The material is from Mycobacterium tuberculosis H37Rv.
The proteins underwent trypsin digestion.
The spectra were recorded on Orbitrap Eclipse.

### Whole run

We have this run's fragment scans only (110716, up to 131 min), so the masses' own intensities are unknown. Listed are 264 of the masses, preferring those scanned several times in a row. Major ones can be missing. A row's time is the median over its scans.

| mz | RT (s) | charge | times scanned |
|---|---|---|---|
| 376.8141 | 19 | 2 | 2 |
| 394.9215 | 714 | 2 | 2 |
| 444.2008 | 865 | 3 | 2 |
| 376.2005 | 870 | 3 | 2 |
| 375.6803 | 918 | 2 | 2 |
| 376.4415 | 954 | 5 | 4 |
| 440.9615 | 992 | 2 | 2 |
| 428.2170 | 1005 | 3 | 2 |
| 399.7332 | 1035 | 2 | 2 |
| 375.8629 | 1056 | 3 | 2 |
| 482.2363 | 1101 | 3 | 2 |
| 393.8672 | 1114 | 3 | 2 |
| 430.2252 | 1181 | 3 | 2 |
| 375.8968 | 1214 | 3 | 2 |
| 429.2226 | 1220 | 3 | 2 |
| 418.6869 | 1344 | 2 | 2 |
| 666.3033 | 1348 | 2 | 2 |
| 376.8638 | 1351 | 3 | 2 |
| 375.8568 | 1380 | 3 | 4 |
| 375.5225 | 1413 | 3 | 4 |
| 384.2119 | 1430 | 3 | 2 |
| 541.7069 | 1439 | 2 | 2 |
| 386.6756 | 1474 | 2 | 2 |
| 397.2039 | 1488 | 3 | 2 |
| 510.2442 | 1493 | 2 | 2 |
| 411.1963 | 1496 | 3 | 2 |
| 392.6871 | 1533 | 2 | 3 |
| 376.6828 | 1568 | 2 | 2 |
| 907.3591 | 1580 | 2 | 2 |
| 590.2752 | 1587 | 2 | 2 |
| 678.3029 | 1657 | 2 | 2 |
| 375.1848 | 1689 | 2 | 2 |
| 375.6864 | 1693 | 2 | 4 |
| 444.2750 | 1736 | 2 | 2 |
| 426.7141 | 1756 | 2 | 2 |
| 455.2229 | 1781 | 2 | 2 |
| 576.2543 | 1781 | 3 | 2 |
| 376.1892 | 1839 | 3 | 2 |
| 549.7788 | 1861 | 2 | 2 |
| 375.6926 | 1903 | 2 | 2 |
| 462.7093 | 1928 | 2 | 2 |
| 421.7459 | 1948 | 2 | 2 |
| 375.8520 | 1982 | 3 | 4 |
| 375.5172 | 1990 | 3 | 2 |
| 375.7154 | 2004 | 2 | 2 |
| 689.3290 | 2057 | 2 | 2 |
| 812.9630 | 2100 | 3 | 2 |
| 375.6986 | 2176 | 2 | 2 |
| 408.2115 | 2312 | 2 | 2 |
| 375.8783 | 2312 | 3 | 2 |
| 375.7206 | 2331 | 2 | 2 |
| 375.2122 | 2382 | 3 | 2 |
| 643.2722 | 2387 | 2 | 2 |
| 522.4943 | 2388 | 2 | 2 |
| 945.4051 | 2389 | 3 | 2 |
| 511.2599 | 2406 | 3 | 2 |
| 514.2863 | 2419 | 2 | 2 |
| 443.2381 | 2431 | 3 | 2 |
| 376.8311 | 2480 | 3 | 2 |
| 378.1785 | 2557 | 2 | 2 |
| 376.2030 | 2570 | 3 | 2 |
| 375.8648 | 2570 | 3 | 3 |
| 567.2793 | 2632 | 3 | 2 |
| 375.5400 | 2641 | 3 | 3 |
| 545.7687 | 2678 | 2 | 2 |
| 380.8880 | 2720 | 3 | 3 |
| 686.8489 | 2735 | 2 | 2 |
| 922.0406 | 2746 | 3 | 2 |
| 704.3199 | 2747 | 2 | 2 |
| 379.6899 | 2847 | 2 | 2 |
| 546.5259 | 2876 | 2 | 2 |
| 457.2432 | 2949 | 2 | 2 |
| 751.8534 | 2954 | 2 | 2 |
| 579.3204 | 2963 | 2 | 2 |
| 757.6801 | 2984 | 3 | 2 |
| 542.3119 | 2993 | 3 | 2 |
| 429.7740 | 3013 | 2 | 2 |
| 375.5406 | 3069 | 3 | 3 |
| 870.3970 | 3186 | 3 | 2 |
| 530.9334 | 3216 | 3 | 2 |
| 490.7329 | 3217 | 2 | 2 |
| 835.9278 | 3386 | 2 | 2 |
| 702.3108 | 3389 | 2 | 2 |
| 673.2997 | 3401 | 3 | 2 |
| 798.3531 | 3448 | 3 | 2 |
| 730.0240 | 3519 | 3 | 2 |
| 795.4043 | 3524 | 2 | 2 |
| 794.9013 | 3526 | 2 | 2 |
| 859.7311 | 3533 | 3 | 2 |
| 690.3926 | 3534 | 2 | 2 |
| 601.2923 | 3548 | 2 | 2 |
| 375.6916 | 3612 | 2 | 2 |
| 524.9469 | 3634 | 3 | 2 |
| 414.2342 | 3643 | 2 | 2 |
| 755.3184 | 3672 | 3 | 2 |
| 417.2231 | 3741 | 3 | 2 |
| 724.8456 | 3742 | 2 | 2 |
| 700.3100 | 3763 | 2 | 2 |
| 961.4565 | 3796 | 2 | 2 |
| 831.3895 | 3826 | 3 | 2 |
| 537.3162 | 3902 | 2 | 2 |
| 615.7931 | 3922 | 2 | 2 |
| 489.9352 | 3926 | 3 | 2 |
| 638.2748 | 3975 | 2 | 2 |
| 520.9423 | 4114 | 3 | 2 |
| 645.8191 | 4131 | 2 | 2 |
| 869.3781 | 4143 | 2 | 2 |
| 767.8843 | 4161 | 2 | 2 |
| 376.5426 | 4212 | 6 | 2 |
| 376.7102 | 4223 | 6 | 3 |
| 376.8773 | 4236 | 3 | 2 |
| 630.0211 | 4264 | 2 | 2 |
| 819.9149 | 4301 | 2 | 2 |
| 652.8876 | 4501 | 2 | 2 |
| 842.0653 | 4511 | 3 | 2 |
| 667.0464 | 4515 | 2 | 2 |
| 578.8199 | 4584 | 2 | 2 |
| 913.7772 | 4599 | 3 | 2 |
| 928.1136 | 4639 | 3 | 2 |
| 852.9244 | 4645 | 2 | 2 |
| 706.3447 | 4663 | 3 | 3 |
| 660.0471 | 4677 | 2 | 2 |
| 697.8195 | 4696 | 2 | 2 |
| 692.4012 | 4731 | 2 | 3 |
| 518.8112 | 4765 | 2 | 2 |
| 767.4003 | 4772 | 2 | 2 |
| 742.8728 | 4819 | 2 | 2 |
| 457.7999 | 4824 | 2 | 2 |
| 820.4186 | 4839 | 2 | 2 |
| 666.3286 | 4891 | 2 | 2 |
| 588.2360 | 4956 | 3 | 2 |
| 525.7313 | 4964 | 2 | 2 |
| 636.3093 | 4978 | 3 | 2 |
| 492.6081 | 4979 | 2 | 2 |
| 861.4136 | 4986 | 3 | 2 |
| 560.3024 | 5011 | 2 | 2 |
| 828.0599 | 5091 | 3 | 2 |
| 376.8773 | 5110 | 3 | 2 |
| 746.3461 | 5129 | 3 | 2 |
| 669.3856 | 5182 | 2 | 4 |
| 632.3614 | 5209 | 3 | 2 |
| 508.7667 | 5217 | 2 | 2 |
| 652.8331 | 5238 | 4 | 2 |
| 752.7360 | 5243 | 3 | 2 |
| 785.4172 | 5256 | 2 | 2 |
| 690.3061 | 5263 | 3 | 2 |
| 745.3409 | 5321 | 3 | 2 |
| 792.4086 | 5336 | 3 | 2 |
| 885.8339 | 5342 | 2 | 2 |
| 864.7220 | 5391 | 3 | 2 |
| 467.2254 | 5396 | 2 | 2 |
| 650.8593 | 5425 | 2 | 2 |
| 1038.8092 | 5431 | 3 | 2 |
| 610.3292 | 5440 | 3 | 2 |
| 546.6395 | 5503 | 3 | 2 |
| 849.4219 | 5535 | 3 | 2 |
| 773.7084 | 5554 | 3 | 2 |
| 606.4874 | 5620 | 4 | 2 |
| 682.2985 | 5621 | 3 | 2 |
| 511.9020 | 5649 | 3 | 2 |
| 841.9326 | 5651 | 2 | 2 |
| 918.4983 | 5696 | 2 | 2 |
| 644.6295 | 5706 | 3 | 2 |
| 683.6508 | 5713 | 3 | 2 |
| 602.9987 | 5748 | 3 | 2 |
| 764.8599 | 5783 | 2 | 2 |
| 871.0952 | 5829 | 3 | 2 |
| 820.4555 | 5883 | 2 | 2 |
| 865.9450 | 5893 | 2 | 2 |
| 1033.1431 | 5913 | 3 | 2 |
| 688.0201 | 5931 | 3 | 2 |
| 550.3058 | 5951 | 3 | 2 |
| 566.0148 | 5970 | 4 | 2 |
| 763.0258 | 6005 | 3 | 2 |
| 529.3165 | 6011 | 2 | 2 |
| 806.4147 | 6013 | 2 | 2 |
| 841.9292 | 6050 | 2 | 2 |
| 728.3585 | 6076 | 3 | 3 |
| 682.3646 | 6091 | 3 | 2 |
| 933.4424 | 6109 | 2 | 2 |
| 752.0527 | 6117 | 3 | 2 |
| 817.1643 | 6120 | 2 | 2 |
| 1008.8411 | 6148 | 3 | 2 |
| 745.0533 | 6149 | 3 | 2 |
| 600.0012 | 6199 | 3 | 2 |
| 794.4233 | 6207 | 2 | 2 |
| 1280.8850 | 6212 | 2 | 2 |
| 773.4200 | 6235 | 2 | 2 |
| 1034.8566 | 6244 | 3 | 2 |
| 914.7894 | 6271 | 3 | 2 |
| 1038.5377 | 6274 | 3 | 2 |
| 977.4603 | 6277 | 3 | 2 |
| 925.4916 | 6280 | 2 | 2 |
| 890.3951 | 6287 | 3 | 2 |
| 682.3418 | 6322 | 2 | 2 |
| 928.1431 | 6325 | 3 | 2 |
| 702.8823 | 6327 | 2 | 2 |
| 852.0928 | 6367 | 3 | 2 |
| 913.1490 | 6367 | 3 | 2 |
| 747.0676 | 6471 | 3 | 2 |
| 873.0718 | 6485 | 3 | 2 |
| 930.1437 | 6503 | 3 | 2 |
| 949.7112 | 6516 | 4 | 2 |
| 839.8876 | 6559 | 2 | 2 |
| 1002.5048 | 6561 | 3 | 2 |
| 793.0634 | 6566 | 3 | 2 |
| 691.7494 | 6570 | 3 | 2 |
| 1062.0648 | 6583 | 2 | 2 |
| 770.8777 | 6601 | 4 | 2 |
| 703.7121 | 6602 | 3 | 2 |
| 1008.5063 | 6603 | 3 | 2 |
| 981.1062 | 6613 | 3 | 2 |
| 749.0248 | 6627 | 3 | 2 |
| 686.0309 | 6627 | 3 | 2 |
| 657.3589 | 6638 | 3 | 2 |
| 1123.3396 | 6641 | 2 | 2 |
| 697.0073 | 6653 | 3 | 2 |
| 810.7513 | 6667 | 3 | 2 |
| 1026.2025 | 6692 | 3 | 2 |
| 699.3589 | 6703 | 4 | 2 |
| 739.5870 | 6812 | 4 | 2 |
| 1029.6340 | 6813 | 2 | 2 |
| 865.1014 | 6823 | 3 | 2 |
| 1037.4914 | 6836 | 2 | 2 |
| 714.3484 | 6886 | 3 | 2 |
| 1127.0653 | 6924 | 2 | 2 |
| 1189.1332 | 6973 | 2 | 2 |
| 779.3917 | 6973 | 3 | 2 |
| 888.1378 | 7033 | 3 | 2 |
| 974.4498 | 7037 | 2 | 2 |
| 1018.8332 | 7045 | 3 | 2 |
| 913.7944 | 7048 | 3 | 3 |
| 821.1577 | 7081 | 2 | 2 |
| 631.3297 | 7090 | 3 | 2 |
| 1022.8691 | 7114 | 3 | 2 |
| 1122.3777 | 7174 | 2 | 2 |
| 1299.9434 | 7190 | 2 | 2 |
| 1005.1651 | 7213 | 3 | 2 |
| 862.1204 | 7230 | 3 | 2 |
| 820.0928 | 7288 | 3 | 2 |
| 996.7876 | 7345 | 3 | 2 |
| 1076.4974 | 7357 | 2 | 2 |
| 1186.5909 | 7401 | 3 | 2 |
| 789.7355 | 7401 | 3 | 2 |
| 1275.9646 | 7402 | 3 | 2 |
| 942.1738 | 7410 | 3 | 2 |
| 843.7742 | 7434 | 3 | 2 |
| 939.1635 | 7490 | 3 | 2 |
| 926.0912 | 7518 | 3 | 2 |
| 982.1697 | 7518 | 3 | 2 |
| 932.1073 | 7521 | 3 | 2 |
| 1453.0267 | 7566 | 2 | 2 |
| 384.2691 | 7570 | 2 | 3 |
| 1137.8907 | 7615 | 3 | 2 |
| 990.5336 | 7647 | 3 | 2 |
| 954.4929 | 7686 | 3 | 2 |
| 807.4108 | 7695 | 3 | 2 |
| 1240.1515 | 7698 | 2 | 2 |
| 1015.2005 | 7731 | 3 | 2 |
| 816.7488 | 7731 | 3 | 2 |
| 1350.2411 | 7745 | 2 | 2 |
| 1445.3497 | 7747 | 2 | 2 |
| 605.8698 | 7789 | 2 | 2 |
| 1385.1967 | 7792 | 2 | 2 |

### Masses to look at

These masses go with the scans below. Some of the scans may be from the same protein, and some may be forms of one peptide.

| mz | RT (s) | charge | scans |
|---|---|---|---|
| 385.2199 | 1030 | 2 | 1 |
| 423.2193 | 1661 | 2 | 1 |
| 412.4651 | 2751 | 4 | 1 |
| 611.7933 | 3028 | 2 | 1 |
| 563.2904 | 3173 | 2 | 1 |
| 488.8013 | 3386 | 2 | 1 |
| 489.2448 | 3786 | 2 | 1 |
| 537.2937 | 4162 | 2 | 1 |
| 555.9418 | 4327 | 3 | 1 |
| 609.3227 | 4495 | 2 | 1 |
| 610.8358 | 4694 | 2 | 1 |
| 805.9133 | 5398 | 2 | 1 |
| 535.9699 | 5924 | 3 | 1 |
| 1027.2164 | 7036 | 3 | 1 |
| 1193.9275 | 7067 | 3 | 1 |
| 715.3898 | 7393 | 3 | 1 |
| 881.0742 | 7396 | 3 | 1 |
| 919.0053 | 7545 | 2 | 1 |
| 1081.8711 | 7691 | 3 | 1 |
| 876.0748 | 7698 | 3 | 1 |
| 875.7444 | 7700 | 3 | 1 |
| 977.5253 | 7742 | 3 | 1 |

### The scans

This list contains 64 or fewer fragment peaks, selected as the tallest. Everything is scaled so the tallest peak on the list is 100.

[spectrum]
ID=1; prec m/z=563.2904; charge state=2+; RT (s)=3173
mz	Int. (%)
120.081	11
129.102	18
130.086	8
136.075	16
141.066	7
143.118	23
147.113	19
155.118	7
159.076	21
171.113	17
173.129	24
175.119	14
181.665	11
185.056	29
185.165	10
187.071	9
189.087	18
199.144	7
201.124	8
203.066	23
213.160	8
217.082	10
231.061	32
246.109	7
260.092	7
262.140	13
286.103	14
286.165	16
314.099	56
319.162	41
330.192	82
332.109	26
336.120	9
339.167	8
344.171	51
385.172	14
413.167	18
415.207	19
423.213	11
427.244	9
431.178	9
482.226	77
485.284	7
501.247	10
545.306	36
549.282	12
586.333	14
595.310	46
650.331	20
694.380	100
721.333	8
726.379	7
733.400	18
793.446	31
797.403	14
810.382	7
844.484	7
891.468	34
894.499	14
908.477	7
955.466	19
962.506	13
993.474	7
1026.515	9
Ion assignments: y1 = 175.119, y5 = 549.282, y6 = 650.331, y7 = 797.403, y9 = 955.466, y10 = 1026.515, b2 = 171.113, y5-CH4SO = 485.284, y6-CH4SO = 586.333, y7-CH4SO = 733.400, y9-CH4SO = 891.468, y10-CH4SO = 962.506, a2 = 143.118, imm F = 120.081
Sequence: VAGTFTGM[+15.9949]GLR (90%)
From: Acyl-CoA dehydrogenase fadE16 (ERS007681_00198, A0A654T4K6)

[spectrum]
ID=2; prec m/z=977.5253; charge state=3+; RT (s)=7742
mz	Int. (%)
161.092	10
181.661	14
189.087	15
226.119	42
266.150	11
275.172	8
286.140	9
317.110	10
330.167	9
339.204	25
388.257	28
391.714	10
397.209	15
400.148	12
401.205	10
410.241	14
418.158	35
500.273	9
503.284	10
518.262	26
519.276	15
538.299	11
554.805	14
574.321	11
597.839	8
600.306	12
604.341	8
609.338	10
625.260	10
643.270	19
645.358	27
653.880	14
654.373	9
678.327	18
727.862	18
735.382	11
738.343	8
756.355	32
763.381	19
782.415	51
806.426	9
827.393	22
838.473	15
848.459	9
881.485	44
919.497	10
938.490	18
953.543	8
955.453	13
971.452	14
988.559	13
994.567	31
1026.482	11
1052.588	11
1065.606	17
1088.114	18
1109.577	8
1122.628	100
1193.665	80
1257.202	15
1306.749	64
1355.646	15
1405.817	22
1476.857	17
Ion assignments: y3 = 275.172, y4 = 388.257, y5 = 503.284, y6 = 574.321, y7 = 645.358, y8 = 782.415, y8^2 = 391.714, y9 = 881.485, y10 = 994.567, y11 = 1065.606, y12 = 1122.628, y13 = 1193.665, y14 = 1306.749, y14^2 = 653.880, y15 = 1405.817, y16 = 1476.857, y21^2 = 988.559, y22^2 = 1052.588, y23^2 = 1088.114, y26^2 = 1257.202, b2 = 189.087, b5 = 418.158, b7 = 643.270, b8 = 756.355, b9 = 827.393, b10 = 955.453, b11 = 1026.482, b14 = 1355.646, b5-H2O = 400.148, b7-H2O = 625.260, b8-H2O = 738.343, a2 = 161.092, int(PQ) = 226.119, int(DVA) = 286.140, int(SGGD) = 317.110, int(TLD) = 330.167, int(PQL) = 339.204, int(ATLD) = 401.205, int(PQLA) = 410.241, int(PQLAQ) = 538.299, int(PQLAQA) = 609.338
Sequence: TSGGDPQLAQATLDVAVLAGAIVHAADLGAK (99%)
From: Mycosin-3 (mycP3, O53695)

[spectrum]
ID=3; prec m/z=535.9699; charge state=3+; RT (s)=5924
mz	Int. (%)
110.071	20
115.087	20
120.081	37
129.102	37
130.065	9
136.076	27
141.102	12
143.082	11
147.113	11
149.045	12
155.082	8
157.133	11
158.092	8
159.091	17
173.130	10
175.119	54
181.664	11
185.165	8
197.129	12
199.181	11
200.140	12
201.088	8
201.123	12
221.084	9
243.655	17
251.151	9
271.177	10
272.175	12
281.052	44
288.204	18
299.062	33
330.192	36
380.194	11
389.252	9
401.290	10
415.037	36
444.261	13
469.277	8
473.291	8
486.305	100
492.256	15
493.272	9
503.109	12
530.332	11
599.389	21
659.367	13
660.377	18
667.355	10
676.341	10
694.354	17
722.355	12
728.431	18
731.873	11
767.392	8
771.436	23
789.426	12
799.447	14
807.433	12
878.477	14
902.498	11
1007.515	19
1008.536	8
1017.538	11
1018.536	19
Ion assignments: y1 = 175.119, y2 = 288.204, y3 = 389.252, y4 = 486.305, y4^2 = 243.655, y5 = 599.389, y6 = 728.431, b3 = 380.194, b7 = 694.354, b8 = 807.433, b9 = 878.477, b10 = 1007.515, y1-NH3 = 158.092, y2-NH3 = 271.177, y4-NH3 = 469.277, b7-H2O = 676.341, b8-H2O = 789.426, imm H = 110.071
Sequence: LEHLGGSLAELPTIR (99%)
From: Acyl-CoA dehydrogenase fadE16 (ERS007681_00198, A0A654T4K6)

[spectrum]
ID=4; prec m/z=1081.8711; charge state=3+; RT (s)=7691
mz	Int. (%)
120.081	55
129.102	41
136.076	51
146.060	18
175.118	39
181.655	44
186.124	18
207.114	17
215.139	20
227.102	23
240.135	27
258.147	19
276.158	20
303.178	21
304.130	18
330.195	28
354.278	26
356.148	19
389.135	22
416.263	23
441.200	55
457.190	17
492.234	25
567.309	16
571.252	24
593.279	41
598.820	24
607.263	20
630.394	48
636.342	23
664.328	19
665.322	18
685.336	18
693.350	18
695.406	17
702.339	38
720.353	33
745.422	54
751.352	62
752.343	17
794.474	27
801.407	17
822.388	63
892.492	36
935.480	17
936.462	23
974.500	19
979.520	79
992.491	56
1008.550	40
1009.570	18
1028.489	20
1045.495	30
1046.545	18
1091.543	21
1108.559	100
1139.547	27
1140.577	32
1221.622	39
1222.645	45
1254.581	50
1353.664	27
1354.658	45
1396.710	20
Ion assignments: y2 = 276.158, y4 = 492.234, y5 = 593.279, y6 = 664.328, y7 = 751.352, y8 = 822.388, y9 = 935.480, y10 = 992.491, y11 = 1139.547, y12 = 1254.581, y13 = 1353.664, b13 = 1396.710, y1-H2O = 129.102, y2-H2O = 258.147, y10-H2O = 974.500, b6-H2O = 665.322, b8-NH3 = 892.492, int(SADD) = 389.135, imm F = 120.081, imm Y = 136.076
Sequence: DVKPENILVSADDFAYLVDFGIASATTDEK (90%)
From: Serine/threonine-protein kinase PknE (pknE, P9WI77)

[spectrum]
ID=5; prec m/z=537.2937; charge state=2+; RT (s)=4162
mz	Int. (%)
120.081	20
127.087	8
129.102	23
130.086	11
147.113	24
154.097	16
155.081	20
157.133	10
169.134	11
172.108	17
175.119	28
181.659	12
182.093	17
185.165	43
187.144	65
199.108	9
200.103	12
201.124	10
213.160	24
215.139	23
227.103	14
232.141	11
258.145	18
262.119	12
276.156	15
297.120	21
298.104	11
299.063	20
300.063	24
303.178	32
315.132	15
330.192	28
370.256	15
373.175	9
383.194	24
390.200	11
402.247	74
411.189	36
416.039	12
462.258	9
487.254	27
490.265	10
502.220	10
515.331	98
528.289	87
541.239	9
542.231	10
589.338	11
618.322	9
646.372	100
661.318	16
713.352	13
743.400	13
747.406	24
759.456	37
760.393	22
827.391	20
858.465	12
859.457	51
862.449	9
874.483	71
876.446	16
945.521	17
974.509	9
Ion assignments: y1 = 175.119, y2 = 232.141, y3 = 303.178, y4 = 402.247, y5 = 515.331, y6 = 646.372, y7 = 759.456, y8 = 874.483, y9 = 945.521, b2 = 200.103, b3 = 315.132, b2-H2O = 182.093, b3-H2O = 297.120, b3-NH3 = 298.104, b4-NH3 = 411.189, b5-H2O = 541.239, b5-NH3 = 542.231, a2 = 172.108, precursor-H2O^2 = 528.289, int(IV-CO) = 185.165, int(IV) = 213.160
Sequence: QADLMIVAGR (99%)
From: NADH-quinone oxidoreductase subunit B (nuoB, P9WJH1)

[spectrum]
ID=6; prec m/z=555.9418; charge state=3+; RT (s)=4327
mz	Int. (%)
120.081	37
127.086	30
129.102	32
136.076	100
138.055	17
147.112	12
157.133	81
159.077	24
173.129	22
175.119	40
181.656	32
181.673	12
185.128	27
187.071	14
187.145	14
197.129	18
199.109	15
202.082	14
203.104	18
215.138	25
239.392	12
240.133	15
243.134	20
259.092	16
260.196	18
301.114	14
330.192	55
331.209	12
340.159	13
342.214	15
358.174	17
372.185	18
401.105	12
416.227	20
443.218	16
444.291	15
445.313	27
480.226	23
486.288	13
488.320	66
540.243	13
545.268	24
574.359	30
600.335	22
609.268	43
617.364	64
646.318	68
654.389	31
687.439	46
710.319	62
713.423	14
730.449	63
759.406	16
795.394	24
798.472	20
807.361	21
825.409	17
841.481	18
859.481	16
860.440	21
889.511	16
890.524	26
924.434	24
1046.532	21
Ion assignments: y1 = 175.119, y4 = 480.226, y5 = 609.268, y6 = 710.319, y8 = 924.434, b2 = 159.077, b4 = 372.185, y4-CH4SO = 416.227, y5-CH4SO = 545.268, y6-CH4SO = 646.318, y7-CH4SO = 759.406, b3-H2O = 240.133, b6-H2O = 540.243, b9-H2O = 825.409
Sequence: ASVNDAALTITESAM[+15.9949]R (90%)
From: Acyl-CoA dehydrogenase fadE16 (ERS007681_00198, A0A654T4K6)

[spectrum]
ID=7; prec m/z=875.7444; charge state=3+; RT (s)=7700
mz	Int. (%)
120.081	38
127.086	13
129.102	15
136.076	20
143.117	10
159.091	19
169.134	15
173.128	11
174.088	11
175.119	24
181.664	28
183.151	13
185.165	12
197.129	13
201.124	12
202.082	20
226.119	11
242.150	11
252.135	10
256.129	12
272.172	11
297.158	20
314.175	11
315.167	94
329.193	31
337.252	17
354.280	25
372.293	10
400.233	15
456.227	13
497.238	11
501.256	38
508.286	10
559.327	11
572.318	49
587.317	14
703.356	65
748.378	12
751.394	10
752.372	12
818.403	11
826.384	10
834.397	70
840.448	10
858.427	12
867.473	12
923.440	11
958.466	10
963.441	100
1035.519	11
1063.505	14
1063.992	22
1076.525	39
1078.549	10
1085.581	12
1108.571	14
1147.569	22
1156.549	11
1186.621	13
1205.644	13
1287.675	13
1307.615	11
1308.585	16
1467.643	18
Ion assignments: y1 = 175.119, y2 = 272.172, y3 = 329.193, y4 = 400.233, y6 = 572.318, y7 = 703.356, y8 = 834.397, y9 = 963.441, y10 = 1076.525, y11 = 1147.569, y13 = 1467.643, y15^2 = 826.384, b2 = 202.082, b3 = 315.167, b3-H2O = 297.158, b7-H2O = 752.372, a2 = 174.088, int(SL-CO) = 173.128, int(SL) = 201.124, int(AGP) = 226.119, int(GLA) = 242.150, int(WPAT) = 456.227, int(PATFGL) = 587.317, imm F = 120.081, imm W = 159.091
Sequence: NSLWPATFGLAC[+57.0215]C[+57.0215]AIEMMATAGPR (99%)
From: NADH-quinone oxidoreductase subunit B (nuoB, P9WJH1)

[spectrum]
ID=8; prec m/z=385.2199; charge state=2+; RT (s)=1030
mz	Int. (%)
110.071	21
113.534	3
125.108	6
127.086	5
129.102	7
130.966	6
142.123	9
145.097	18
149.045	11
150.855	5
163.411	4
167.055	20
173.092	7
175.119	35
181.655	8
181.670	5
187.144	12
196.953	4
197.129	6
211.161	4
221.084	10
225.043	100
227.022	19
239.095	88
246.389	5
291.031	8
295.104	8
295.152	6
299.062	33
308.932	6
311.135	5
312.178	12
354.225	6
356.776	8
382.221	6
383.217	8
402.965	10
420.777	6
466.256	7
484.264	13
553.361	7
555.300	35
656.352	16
Ion assignments: y1 = 175.119, y2 = 312.178, y3 = 383.217, y4 = 484.264, y5 = 555.300, y6 = 656.352, y2-NH3 = 295.152, y4-H2O = 466.256, b2-H2O = 197.129, a2 = 187.144, imm H = 110.071
Sequence: LTATAHR (99%)
From: Mycosin-3 (mycP3, O53695)

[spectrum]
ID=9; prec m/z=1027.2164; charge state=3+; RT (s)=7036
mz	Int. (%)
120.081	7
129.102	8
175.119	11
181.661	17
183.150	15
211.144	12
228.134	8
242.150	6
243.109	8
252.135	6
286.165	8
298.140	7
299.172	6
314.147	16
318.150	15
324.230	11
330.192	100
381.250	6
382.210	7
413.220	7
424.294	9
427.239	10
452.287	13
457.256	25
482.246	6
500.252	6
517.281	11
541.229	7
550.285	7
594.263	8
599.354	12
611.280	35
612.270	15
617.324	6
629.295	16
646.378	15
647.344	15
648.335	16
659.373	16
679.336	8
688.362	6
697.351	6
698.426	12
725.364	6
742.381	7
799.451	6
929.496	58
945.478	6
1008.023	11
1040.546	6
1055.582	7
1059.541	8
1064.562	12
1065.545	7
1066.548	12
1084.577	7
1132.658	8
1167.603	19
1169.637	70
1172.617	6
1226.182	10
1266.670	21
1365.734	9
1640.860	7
Ion assignments: y6 = 646.378, y9 = 929.496, y10 = 1066.548, y11 = 1167.603, y12 = 1266.670, y13 = 1365.734, y16 = 1640.860, y20^2 = 1008.023, y21^2 = 1064.562, y23^2 = 1169.637, y24^2 = 1226.182, b6 = 629.295, b7 = 742.381, y1-H2O = 129.102, y21-H2O^2 = 1055.582, b3-H2O = 298.140, b5-NH3 = 541.229, b6-H2O = 611.280, b6-NH3 = 612.270, int(IP-CO) = 183.150, int(IP) = 211.144, int(VQ) = 228.134, int(LGA) = 242.150, int(QN) = 243.109, int(NAI) = 299.172, int(QNA) = 314.147, int(IPI) = 324.230, int(PILG) = 381.250, int(PILGA) = 452.287, int(PILGAF) = 599.354, imm F = 120.081
Sequence: ESVQNAIPILGAFVTSSVVTHPADGTVELK (90%)
From: Uncharacterized protein Rv0479c (Rv0479c, P9WKV7)

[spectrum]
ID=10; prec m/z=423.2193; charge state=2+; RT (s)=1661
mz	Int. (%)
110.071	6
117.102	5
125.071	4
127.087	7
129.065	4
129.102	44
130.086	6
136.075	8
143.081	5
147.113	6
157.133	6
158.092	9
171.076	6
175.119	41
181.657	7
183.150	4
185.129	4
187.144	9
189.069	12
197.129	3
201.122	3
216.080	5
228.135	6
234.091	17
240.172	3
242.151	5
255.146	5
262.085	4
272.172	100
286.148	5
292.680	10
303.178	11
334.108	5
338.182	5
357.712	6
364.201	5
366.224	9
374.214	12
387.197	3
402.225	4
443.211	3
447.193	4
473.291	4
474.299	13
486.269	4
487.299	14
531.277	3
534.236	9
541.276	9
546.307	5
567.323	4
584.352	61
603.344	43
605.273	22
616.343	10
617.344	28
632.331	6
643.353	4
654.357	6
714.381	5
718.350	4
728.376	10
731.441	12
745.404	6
Ion assignments: y1 = 175.119, y2 = 303.178, y3 = 374.214, y4 = 487.299, y5 = 584.352, y5^2 = 292.680, b2 = 262.085, y1-NH3 = 158.092, y2-NH3 = 286.148, y5-NH3 = 567.323, a2 = 234.091
Sequence: C[+57.0215]TPLAQR (99%)
From: Acyl-CoA dehydrogenase fadE16 (ERS007681_00198, A0A654T4K6)
Likely also present: GALAM[+15.9949]DPR/2 at m/z 423.71, with b2 = 129.065, b3 = 242.151, y2 = 272.172, y3 = 387.197, y4 = 534.236, y5 = 605.273

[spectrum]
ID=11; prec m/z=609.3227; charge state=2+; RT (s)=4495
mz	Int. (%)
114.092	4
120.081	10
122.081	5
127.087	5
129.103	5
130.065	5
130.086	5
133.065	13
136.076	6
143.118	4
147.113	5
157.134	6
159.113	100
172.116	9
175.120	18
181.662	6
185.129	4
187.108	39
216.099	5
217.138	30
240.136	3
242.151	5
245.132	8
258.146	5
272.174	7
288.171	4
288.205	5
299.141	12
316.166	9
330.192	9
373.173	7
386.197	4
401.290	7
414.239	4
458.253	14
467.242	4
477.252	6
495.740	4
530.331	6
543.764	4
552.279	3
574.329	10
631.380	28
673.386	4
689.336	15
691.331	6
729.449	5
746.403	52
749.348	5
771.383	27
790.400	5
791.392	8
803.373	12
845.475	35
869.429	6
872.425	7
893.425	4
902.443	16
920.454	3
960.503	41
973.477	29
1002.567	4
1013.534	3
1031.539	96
Ion assignments: y1 = 175.120, y2 = 288.205, y3 = 401.290, y4 = 530.331, y5 = 631.380, y6 = 746.403, y7 = 845.475, y8 = 960.503, y9 = 1031.539, b2 = 187.108, b3 = 258.146, b4 = 373.173, y7-H2O^2 = 414.239, y9-H2O = 1013.534, b3-H2O = 240.136, a2 = 159.113
Sequence: SVADVDTELLR (99%)
From: Glutamine-dependent NAD(+) synthetase (nadE, P9WJJ3)
Likely also present: MITTPTDWPR/2 at m/z 609.30, with b2 = 245.132, y2 = 272.174, y3 = 458.253, y6 = 771.383, y7 = 872.425, y8 = 973.477

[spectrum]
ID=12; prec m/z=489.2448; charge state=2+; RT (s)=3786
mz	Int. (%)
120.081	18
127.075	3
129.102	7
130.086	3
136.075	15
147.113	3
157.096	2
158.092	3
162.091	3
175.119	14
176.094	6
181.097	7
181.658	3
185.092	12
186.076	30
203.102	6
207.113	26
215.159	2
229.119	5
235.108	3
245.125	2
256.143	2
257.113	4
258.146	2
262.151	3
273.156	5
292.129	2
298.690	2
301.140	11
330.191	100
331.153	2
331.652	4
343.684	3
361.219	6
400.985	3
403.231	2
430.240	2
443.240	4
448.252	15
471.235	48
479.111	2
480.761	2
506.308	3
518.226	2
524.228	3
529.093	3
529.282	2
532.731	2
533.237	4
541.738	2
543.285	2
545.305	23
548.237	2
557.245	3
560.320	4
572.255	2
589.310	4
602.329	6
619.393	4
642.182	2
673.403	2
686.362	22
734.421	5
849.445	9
Ion assignments: y1 = 175.119, y3 = 403.231, y4 = 589.310, y5 = 686.362, y5^2 = 343.684, b2 = 292.129, y1-NH3 = 158.092, b4-H2O = 557.245, imm Y = 136.075
Sequence: YQPWLDR (90%)
From: Acyl-CoA dehydrogenase fadE16 (ERS007681_00198, A0A654T4K6)
Likely also present: KDDIAFLR/2 at m/z 489.27, with y4 = 506.308, y5 = 619.393, y6 = 734.421, y7 = 849.445

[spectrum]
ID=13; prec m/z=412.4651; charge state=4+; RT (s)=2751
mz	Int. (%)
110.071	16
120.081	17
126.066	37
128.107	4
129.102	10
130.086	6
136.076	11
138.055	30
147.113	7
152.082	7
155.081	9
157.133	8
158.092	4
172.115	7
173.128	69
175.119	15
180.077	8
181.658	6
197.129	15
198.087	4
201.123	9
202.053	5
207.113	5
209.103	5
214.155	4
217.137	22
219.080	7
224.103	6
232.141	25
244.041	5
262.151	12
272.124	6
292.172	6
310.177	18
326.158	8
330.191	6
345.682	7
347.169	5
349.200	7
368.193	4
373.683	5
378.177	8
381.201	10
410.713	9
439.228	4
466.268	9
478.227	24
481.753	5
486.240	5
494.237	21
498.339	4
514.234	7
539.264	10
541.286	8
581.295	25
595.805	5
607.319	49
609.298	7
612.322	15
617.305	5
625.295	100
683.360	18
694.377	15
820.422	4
Ion assignments: y1 = 175.119, y5 = 541.286, y6 = 612.322, y7 = 683.360, y8 = 820.422, y8^2 = 410.713, y10^2 = 481.753, y11^2 = 539.264, y12^2 = 595.805, y1-NH3 = 158.092, b4-H2O = 368.193, b5-H2O = 439.228, b14-NH3^2 = 609.298, a2 = 214.155, imm H = 110.071
Sequence: QIGSALDAAHAAGATHR (99%)
From: Serine/threonine-protein kinase PknE (pknE, P9WI77)

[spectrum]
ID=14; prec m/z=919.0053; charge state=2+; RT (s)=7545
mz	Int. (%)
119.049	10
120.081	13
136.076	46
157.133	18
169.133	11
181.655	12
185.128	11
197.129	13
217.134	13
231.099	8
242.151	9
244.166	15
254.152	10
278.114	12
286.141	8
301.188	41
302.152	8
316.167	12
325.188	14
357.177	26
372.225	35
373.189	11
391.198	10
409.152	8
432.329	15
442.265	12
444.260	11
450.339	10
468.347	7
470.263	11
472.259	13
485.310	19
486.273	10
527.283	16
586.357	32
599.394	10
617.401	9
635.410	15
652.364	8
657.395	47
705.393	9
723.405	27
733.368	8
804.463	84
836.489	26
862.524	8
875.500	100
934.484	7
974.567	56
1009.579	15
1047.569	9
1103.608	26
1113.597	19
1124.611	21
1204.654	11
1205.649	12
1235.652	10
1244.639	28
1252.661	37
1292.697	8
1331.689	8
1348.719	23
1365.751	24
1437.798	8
Ion assignments: y7 = 862.524, y8 = 1009.579, y9 = 1124.611, y10 = 1252.661, y11 = 1365.751, b3 = 254.152, b5 = 472.259, y10-NH3 = 1235.652, y11-NH3 = 1348.719, a5 = 444.260, imm F = 120.081
Sequence: VGPFALQDFSLFQVLR (90%)
From: Glutamine-dependent NAD(+) synthetase (nadE, P9WJJ3)
Likely also present: ALGDLGPVIYNMYGSTEVAFATIAGPK/3 at m/z 919.14, with b2 = 185.128, b3 = 242.151, y2 = 244.166, y3 = 301.188, b4 = 357.177, y4 = 372.225, b5 = 470.263, y5 = 485.310, b6 = 527.283, y6 = 586.357, y7 = 657.395, b8 = 723.405, y8 = 804.463, b9 = 836.489, y9 = 875.500, y10 = 974.567, y11 = 1103.608, b11 = 1113.597, y12 = 1204.654, b12 = 1244.639

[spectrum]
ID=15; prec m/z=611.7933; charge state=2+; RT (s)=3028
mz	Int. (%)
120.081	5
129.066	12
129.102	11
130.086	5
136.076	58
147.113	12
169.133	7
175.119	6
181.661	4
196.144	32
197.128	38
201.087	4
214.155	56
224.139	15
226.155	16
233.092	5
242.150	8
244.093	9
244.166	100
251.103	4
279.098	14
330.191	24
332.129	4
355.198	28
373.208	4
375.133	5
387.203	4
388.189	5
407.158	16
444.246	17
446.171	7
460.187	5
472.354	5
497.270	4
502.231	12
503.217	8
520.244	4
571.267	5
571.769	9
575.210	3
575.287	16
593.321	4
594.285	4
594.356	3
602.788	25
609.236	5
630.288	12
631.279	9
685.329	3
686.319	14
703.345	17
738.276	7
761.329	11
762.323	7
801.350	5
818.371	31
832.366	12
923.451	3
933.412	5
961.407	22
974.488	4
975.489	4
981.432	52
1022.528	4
Ion assignments: y1 = 147.113, y2 = 244.166, y3 = 373.208, y4 = 444.246, y5 = 575.287, y6 = 703.345, y7 = 818.371, y8 = 981.432, b2 = 242.150, b4 = 520.244, y1-H2O = 129.102, y1-NH3 = 130.086, y2-H2O = 226.155, y3-H2O = 355.198, y6-H2O = 685.329, y6-NH3 = 686.319, y7-NH3 = 801.350, b2-H2O = 224.139, b3-H2O = 387.203, b3-NH3 = 388.189, b4-H2O = 502.231, b4-NH3 = 503.217, b5-H2O = 630.288, b6-H2O = 761.329, b7-H2O = 832.366, b8-H2O = 961.407, a2 = 214.155, precursor-H2O^2 = 602.788, int(AE) = 201.087, int(DQ) = 244.093, int(YD-CO) = 251.103, int(YD) = 279.098, int(MAE) = 332.129, int(DQM) = 375.133, int(YDQ) = 407.158, int(DQMA) = 446.171, int(QMAE) = 460.187, imm Y = 136.076
Sequence: QIYDQMAEPK (99%)
From: NADH-quinone oxidoreductase subunit B (nuoB, P9WJH1)

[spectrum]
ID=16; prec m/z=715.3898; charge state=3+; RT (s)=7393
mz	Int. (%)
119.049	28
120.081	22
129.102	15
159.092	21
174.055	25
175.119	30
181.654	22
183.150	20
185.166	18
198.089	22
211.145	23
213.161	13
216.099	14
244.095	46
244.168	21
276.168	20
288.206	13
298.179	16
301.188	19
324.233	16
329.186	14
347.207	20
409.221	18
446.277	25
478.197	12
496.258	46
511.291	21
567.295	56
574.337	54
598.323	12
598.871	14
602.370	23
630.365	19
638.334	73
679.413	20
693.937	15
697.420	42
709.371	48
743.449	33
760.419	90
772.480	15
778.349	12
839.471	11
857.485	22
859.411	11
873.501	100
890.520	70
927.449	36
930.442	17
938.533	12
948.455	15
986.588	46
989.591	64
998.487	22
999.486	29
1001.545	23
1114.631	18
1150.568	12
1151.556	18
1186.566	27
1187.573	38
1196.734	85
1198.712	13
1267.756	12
Ion assignments: y1 = 175.119, y2 = 276.168, y3 = 347.207, y4 = 446.277, y5 = 574.337, y6 = 760.419, y7 = 873.501, y8 = 986.588, y10 = 1196.734, y10^2 = 598.871, y11 = 1267.756, b2 = 244.095, b8 = 778.349, b10 = 948.455, b9-H2O = 859.411, b10-H2O = 930.442, a2 = 216.099, int(PLL) = 324.233, imm F = 120.081, imm W = 159.092
Sequence: DQATASFGVAPLLLWQVATR (99%)
From: Uncharacterized protein Rv0479c (Rv0479c, P9WKV7)

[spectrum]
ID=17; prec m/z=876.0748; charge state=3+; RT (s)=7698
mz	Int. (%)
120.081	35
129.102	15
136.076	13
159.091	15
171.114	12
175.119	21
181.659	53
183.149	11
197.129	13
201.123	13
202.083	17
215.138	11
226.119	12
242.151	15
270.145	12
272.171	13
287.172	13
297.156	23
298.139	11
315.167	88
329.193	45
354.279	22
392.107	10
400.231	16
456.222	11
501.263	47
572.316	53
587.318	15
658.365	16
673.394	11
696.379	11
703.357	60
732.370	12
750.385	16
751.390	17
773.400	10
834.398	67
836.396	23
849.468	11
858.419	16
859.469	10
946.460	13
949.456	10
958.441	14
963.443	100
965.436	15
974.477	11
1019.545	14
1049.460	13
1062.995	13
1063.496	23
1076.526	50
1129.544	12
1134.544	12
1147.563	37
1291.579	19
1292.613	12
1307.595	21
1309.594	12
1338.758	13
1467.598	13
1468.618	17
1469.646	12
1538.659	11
Ion assignments: y1 = 175.119, y2 = 272.171, y3 = 329.193, y4 = 400.231, y6 = 572.316, y7 = 703.357, y8 = 834.398, y9 = 963.443, y10 = 1076.526, y11 = 1147.563, y12 = 1307.595, y14 = 1538.659, y20^2 = 1062.995, b2 = 202.083, b3 = 315.167, b9 = 974.477, y11-H2O = 1129.544, b3-H2O = 297.156, b3-NH3 = 298.139, a3 = 287.172, int(GL) = 171.114, int(SL) = 201.123, int(AGP) = 226.119, int(GLA) = 242.151, int(PAT) = 270.145, int(AC[+57.0215]C[+57.0215]) = 392.107, int(WPAT) = 456.222, int(PATFGL) = 587.318, imm F = 120.081, imm W = 159.091, y20^2 isotope = 1063.496
Sequence: NSLWPATFGLAC[+57.0215]C[+57.0215]AIEMMATAGPR with an M+1 precursor (99%)
From: NADH-quinone oxidoreductase subunit B (nuoB, P9WJH1)

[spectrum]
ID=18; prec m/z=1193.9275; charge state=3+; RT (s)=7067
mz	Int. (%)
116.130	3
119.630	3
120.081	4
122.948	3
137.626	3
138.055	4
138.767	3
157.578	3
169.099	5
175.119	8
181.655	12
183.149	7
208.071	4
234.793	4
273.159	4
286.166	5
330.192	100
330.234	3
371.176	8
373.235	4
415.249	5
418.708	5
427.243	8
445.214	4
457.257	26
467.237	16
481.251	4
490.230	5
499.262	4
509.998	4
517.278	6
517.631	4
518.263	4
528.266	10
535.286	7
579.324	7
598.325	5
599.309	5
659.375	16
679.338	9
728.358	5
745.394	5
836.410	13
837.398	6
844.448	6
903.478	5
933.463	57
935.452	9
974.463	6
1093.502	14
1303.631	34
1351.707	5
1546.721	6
Ion assignments: y1 = 175.119, y5 = 579.324, y7 = 836.410, y7^2 = 418.708, y8 = 933.463, y8^2 = 467.237, y9 = 1093.502, y11 = 1303.631, y13 = 1546.721, b6 = 598.325, b7 = 745.394, b8 = 844.448, b7-NH3 = 728.358, int(PIC[+57.0215]) = 371.176, int(DIFN) = 490.230, int(PTTID) = 528.266, imm F = 120.081
Sequence: VLNDGVFVGSSVAPTTIDIFNEPIC[+57.0215]PPC[+57.0215]GSFIR with an M+1 precursor (90%)
From: Serine/threonine-protein kinase PknE (pknE, P9WI77)

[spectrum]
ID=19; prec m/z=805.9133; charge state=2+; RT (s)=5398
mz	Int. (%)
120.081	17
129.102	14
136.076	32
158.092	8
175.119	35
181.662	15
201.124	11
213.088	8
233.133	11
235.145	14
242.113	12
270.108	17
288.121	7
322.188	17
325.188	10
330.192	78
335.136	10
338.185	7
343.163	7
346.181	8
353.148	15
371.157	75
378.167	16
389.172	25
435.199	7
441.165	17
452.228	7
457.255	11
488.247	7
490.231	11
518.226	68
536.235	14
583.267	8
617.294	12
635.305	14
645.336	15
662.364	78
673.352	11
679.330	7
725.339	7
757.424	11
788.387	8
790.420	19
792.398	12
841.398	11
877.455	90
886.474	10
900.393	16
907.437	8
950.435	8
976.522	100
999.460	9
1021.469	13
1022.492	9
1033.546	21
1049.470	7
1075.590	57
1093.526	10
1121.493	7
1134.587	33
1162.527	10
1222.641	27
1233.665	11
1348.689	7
Ion assignments: y1 = 175.119, y7 = 757.424, y8 = 886.474, y9 = 1033.546, y10 = 1134.587, y11 = 1233.665, y12 = 1348.689, b3 = 378.167, b6 = 725.339, y1-NH3 = 158.092, b8-H2O = 950.435, a2 = 235.145, imm F = 120.081, imm Y = 136.076
Sequence: VYDVTFENVQAGLR (99%)
From: Glutamine-dependent NAD(+) synthetase (nadE, P9WJJ3)
Likely also present: M[+15.9949]LQESVDALFDNGR/2 at m/z 805.88, with y3 = 346.181, b4 = 518.226, y7 = 792.398, y10 = 1093.526

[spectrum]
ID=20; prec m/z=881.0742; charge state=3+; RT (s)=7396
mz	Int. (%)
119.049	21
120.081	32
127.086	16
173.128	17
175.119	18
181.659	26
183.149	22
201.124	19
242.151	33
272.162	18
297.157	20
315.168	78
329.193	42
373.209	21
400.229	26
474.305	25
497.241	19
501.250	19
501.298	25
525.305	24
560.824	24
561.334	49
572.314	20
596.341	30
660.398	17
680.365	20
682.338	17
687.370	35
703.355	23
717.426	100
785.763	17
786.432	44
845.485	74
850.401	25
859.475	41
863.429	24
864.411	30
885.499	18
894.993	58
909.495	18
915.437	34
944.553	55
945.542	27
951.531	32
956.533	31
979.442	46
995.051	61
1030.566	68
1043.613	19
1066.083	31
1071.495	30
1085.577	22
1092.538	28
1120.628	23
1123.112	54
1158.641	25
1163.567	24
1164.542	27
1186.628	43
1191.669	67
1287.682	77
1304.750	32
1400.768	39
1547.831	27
Compared with scan 7, this peptide measures about 15.99 Da heavier. The peaks in common include scan 7's b3, y1, y3, y4, y6 and y7. Shifted by that mass: that scan's y8 to 850.401, y9 to 979.442, y10 to 1092.538, y11 to 1163.567.
Ion assignments: y1 = 175.119, y3 = 329.193, y4 = 400.229, y6 = 572.314, y7 = 703.355, y8 = 850.401, y9 = 979.442, y10 = 1092.538, y11 = 1163.567, b3 = 315.168, b4 = 501.250, y9-CH4SO = 915.437, b3-H2O = 297.157, imm F = 120.081
Sequence: NSLWPATFGLAC[+57.0215]C[+57.0215]AIEM[+15.9949]MATAGPR (85%); or NSLWPATFGLAC[+57.0215]C[+57.0215]AIEMM[+15.9949]ATAGPR (5%)
The peaks do not settle the modification site.
From: NADH-quinone oxidoreductase subunit B (nuoB, P9WJH1)

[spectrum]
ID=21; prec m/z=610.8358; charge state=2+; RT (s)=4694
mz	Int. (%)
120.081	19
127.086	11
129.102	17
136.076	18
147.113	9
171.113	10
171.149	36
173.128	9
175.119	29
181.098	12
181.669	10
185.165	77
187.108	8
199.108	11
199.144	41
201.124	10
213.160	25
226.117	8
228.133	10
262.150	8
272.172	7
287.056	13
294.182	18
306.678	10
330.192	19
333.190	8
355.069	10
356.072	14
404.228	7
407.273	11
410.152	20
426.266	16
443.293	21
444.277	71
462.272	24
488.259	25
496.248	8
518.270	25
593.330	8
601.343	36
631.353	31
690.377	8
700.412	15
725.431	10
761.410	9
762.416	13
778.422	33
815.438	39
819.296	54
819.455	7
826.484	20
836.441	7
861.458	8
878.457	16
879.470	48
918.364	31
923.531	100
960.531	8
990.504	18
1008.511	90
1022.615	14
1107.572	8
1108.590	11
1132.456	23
Ion assignments: y1 = 175.119, y2 = 262.150, y3 = 333.190, y4 = 404.228, y5 = 518.270, y6 = 631.353, y7 = 778.422, y8 = 879.470, y9 = 1008.511, y10 = 1107.572, b2 = 213.160, y8-H2O = 861.458, y9-H2O = 990.504, y9-NH3^2 = 496.248, a2 = 185.165, imm F = 120.081
Sequence: LVETFLNAASR (99%)
From: Conserved protein (Rv2042c, O53486)
Likely also present: C[+57.0215]EREEDVVDVINQAR/3 at m/z 611.29, with y4 = 488.259, y5 = 601.343, y6 = 700.412, y7 = 815.438, b6 = 819.296, b7 = 918.364, b9 = 1132.456

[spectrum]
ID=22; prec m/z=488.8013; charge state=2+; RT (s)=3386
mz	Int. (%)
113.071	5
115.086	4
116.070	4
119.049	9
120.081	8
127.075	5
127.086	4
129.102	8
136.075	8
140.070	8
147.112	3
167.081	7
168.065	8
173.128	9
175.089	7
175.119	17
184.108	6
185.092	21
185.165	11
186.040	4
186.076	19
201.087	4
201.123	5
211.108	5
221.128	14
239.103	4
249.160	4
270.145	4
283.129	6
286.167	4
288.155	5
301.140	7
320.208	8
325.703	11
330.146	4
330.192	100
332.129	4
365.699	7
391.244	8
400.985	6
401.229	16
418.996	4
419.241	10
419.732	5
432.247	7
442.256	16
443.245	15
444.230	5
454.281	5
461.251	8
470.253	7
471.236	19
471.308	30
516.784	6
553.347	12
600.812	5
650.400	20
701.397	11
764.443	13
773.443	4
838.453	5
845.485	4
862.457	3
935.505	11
Ion assignments: y1 = 175.119, y5 = 553.347, y6 = 650.400, y6^2 = 325.703, y7 = 764.443, a2 = 185.165
Sequence: IVNPPAPLR (90%)
From: Possible hydrolase (atsF, Q6MX15)

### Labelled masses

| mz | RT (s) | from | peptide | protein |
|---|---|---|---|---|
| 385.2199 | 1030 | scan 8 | LTATAHR | mycP3 |
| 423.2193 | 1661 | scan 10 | C[+57.0215]TPLAQR | Acyl-CoA dehydrogenase fadE16 (A0A654T4K6) |
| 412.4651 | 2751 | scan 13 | QIGSALDAAHAAGATHR | pknE |
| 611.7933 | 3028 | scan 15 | QIYDQMAEPK | nuoB |
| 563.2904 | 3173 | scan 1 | VAGTFTGM[+15.9949]GLR | Acyl-CoA dehydrogenase fadE16 (A0A654T4K6) |
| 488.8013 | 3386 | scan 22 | IVNPPAPLR | atsF |
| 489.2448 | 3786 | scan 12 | YQPWLDR | Acyl-CoA dehydrogenase fadE16 (A0A654T4K6) |
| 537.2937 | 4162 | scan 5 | QADLMIVAGR | nuoB |
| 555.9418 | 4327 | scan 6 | ASVNDAALTITESAM[+15.9949]R | Acyl-CoA dehydrogenase fadE16 (A0A654T4K6) |
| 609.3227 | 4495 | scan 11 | SVADVDTELLR | nadE |
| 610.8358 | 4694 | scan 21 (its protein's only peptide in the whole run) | LVETFLNAASR | Conserved protein (O53486) (rests on one peptide) |
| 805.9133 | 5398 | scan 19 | VYDVTFENVQAGLR | nadE |
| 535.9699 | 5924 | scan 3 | LEHLGGSLAELPTIR | Acyl-CoA dehydrogenase fadE16 (A0A654T4K6) |
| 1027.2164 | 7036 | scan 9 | ESVQNAIPILGAFVTSSVVTHPADGTVELK | Rv0479c |
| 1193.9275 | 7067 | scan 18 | VLNDGVFVGSSVAPTTIDIFNEPIC[+57.0215]PPC[+57.0215]GSFIR with an M+1 precursor | pknE |
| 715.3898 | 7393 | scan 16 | DQATASFGVAPLLLWQVATR | Rv0479c |
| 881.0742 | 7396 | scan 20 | NSLWPATFGLAC[+57.0215]C[+57.0215]AIEM[+15.9949]MATAGPR (site uncertain) | nuoB |
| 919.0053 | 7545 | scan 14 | VGPFALQDFSLFQVLR | nadE |
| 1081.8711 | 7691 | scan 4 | DVKPENILVSADDFAYLVDFGIASATTDEK | pknE |
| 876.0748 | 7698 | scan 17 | NSLWPATFGLAC[+57.0215]C[+57.0215]AIEMMATAGPR with an M+1 precursor | nuoB |
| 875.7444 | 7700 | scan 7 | NSLWPATFGLAC[+57.0215]C[+57.0215]AIEMMATAGPR | nuoB |
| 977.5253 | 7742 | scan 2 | TSGGDPQLAQATLDVAVLAGAIVHAADLGAK | mycP3 |

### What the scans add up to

- Scans 1, 3, 6, 10 and 12: 5 peptides of Acyl-CoA dehydrogenase fadE16 (ERS007681_00198, A0A654T4K6). These scans cover residues 182-192, 257-271, 311-326, 454-460 and 596-602 of its 649 residues.
- Scans 2 and 8: 2 peptides of Mycosin-3 (mycP3, O53695). These scans cover residues 166-196 and 371-377 of its 461 residues.
- Scans 4, 13 and 18: 3 peptides of Serine/threonine-protein kinase PknE (pknE, P9WI77). These scans cover residues 122-168 and 385-417 of its 566 residues.
- Scans 5, 7, 15, 17 and 20: 3 peptides of NADH-quinone oxidoreductase subunit B (nuoB, P9WJH1). These scans cover residues 26-49, 66-75 and 86-95 of its 184 residues.
- Scans 9 and 16: 2 peptides of Uncharacterized protein Rv0479c (Rv0479c, P9WKV7). These scans cover residues 153-172 and 229-258 of its 348 residues.
- Scans 11, 14 and 19: 3 peptides of Glutamine-dependent NAD(+) synthetase (nadE, P9WJJ3). These scans cover residues 270-280, 449-462 and 561-576 of its 679 residues.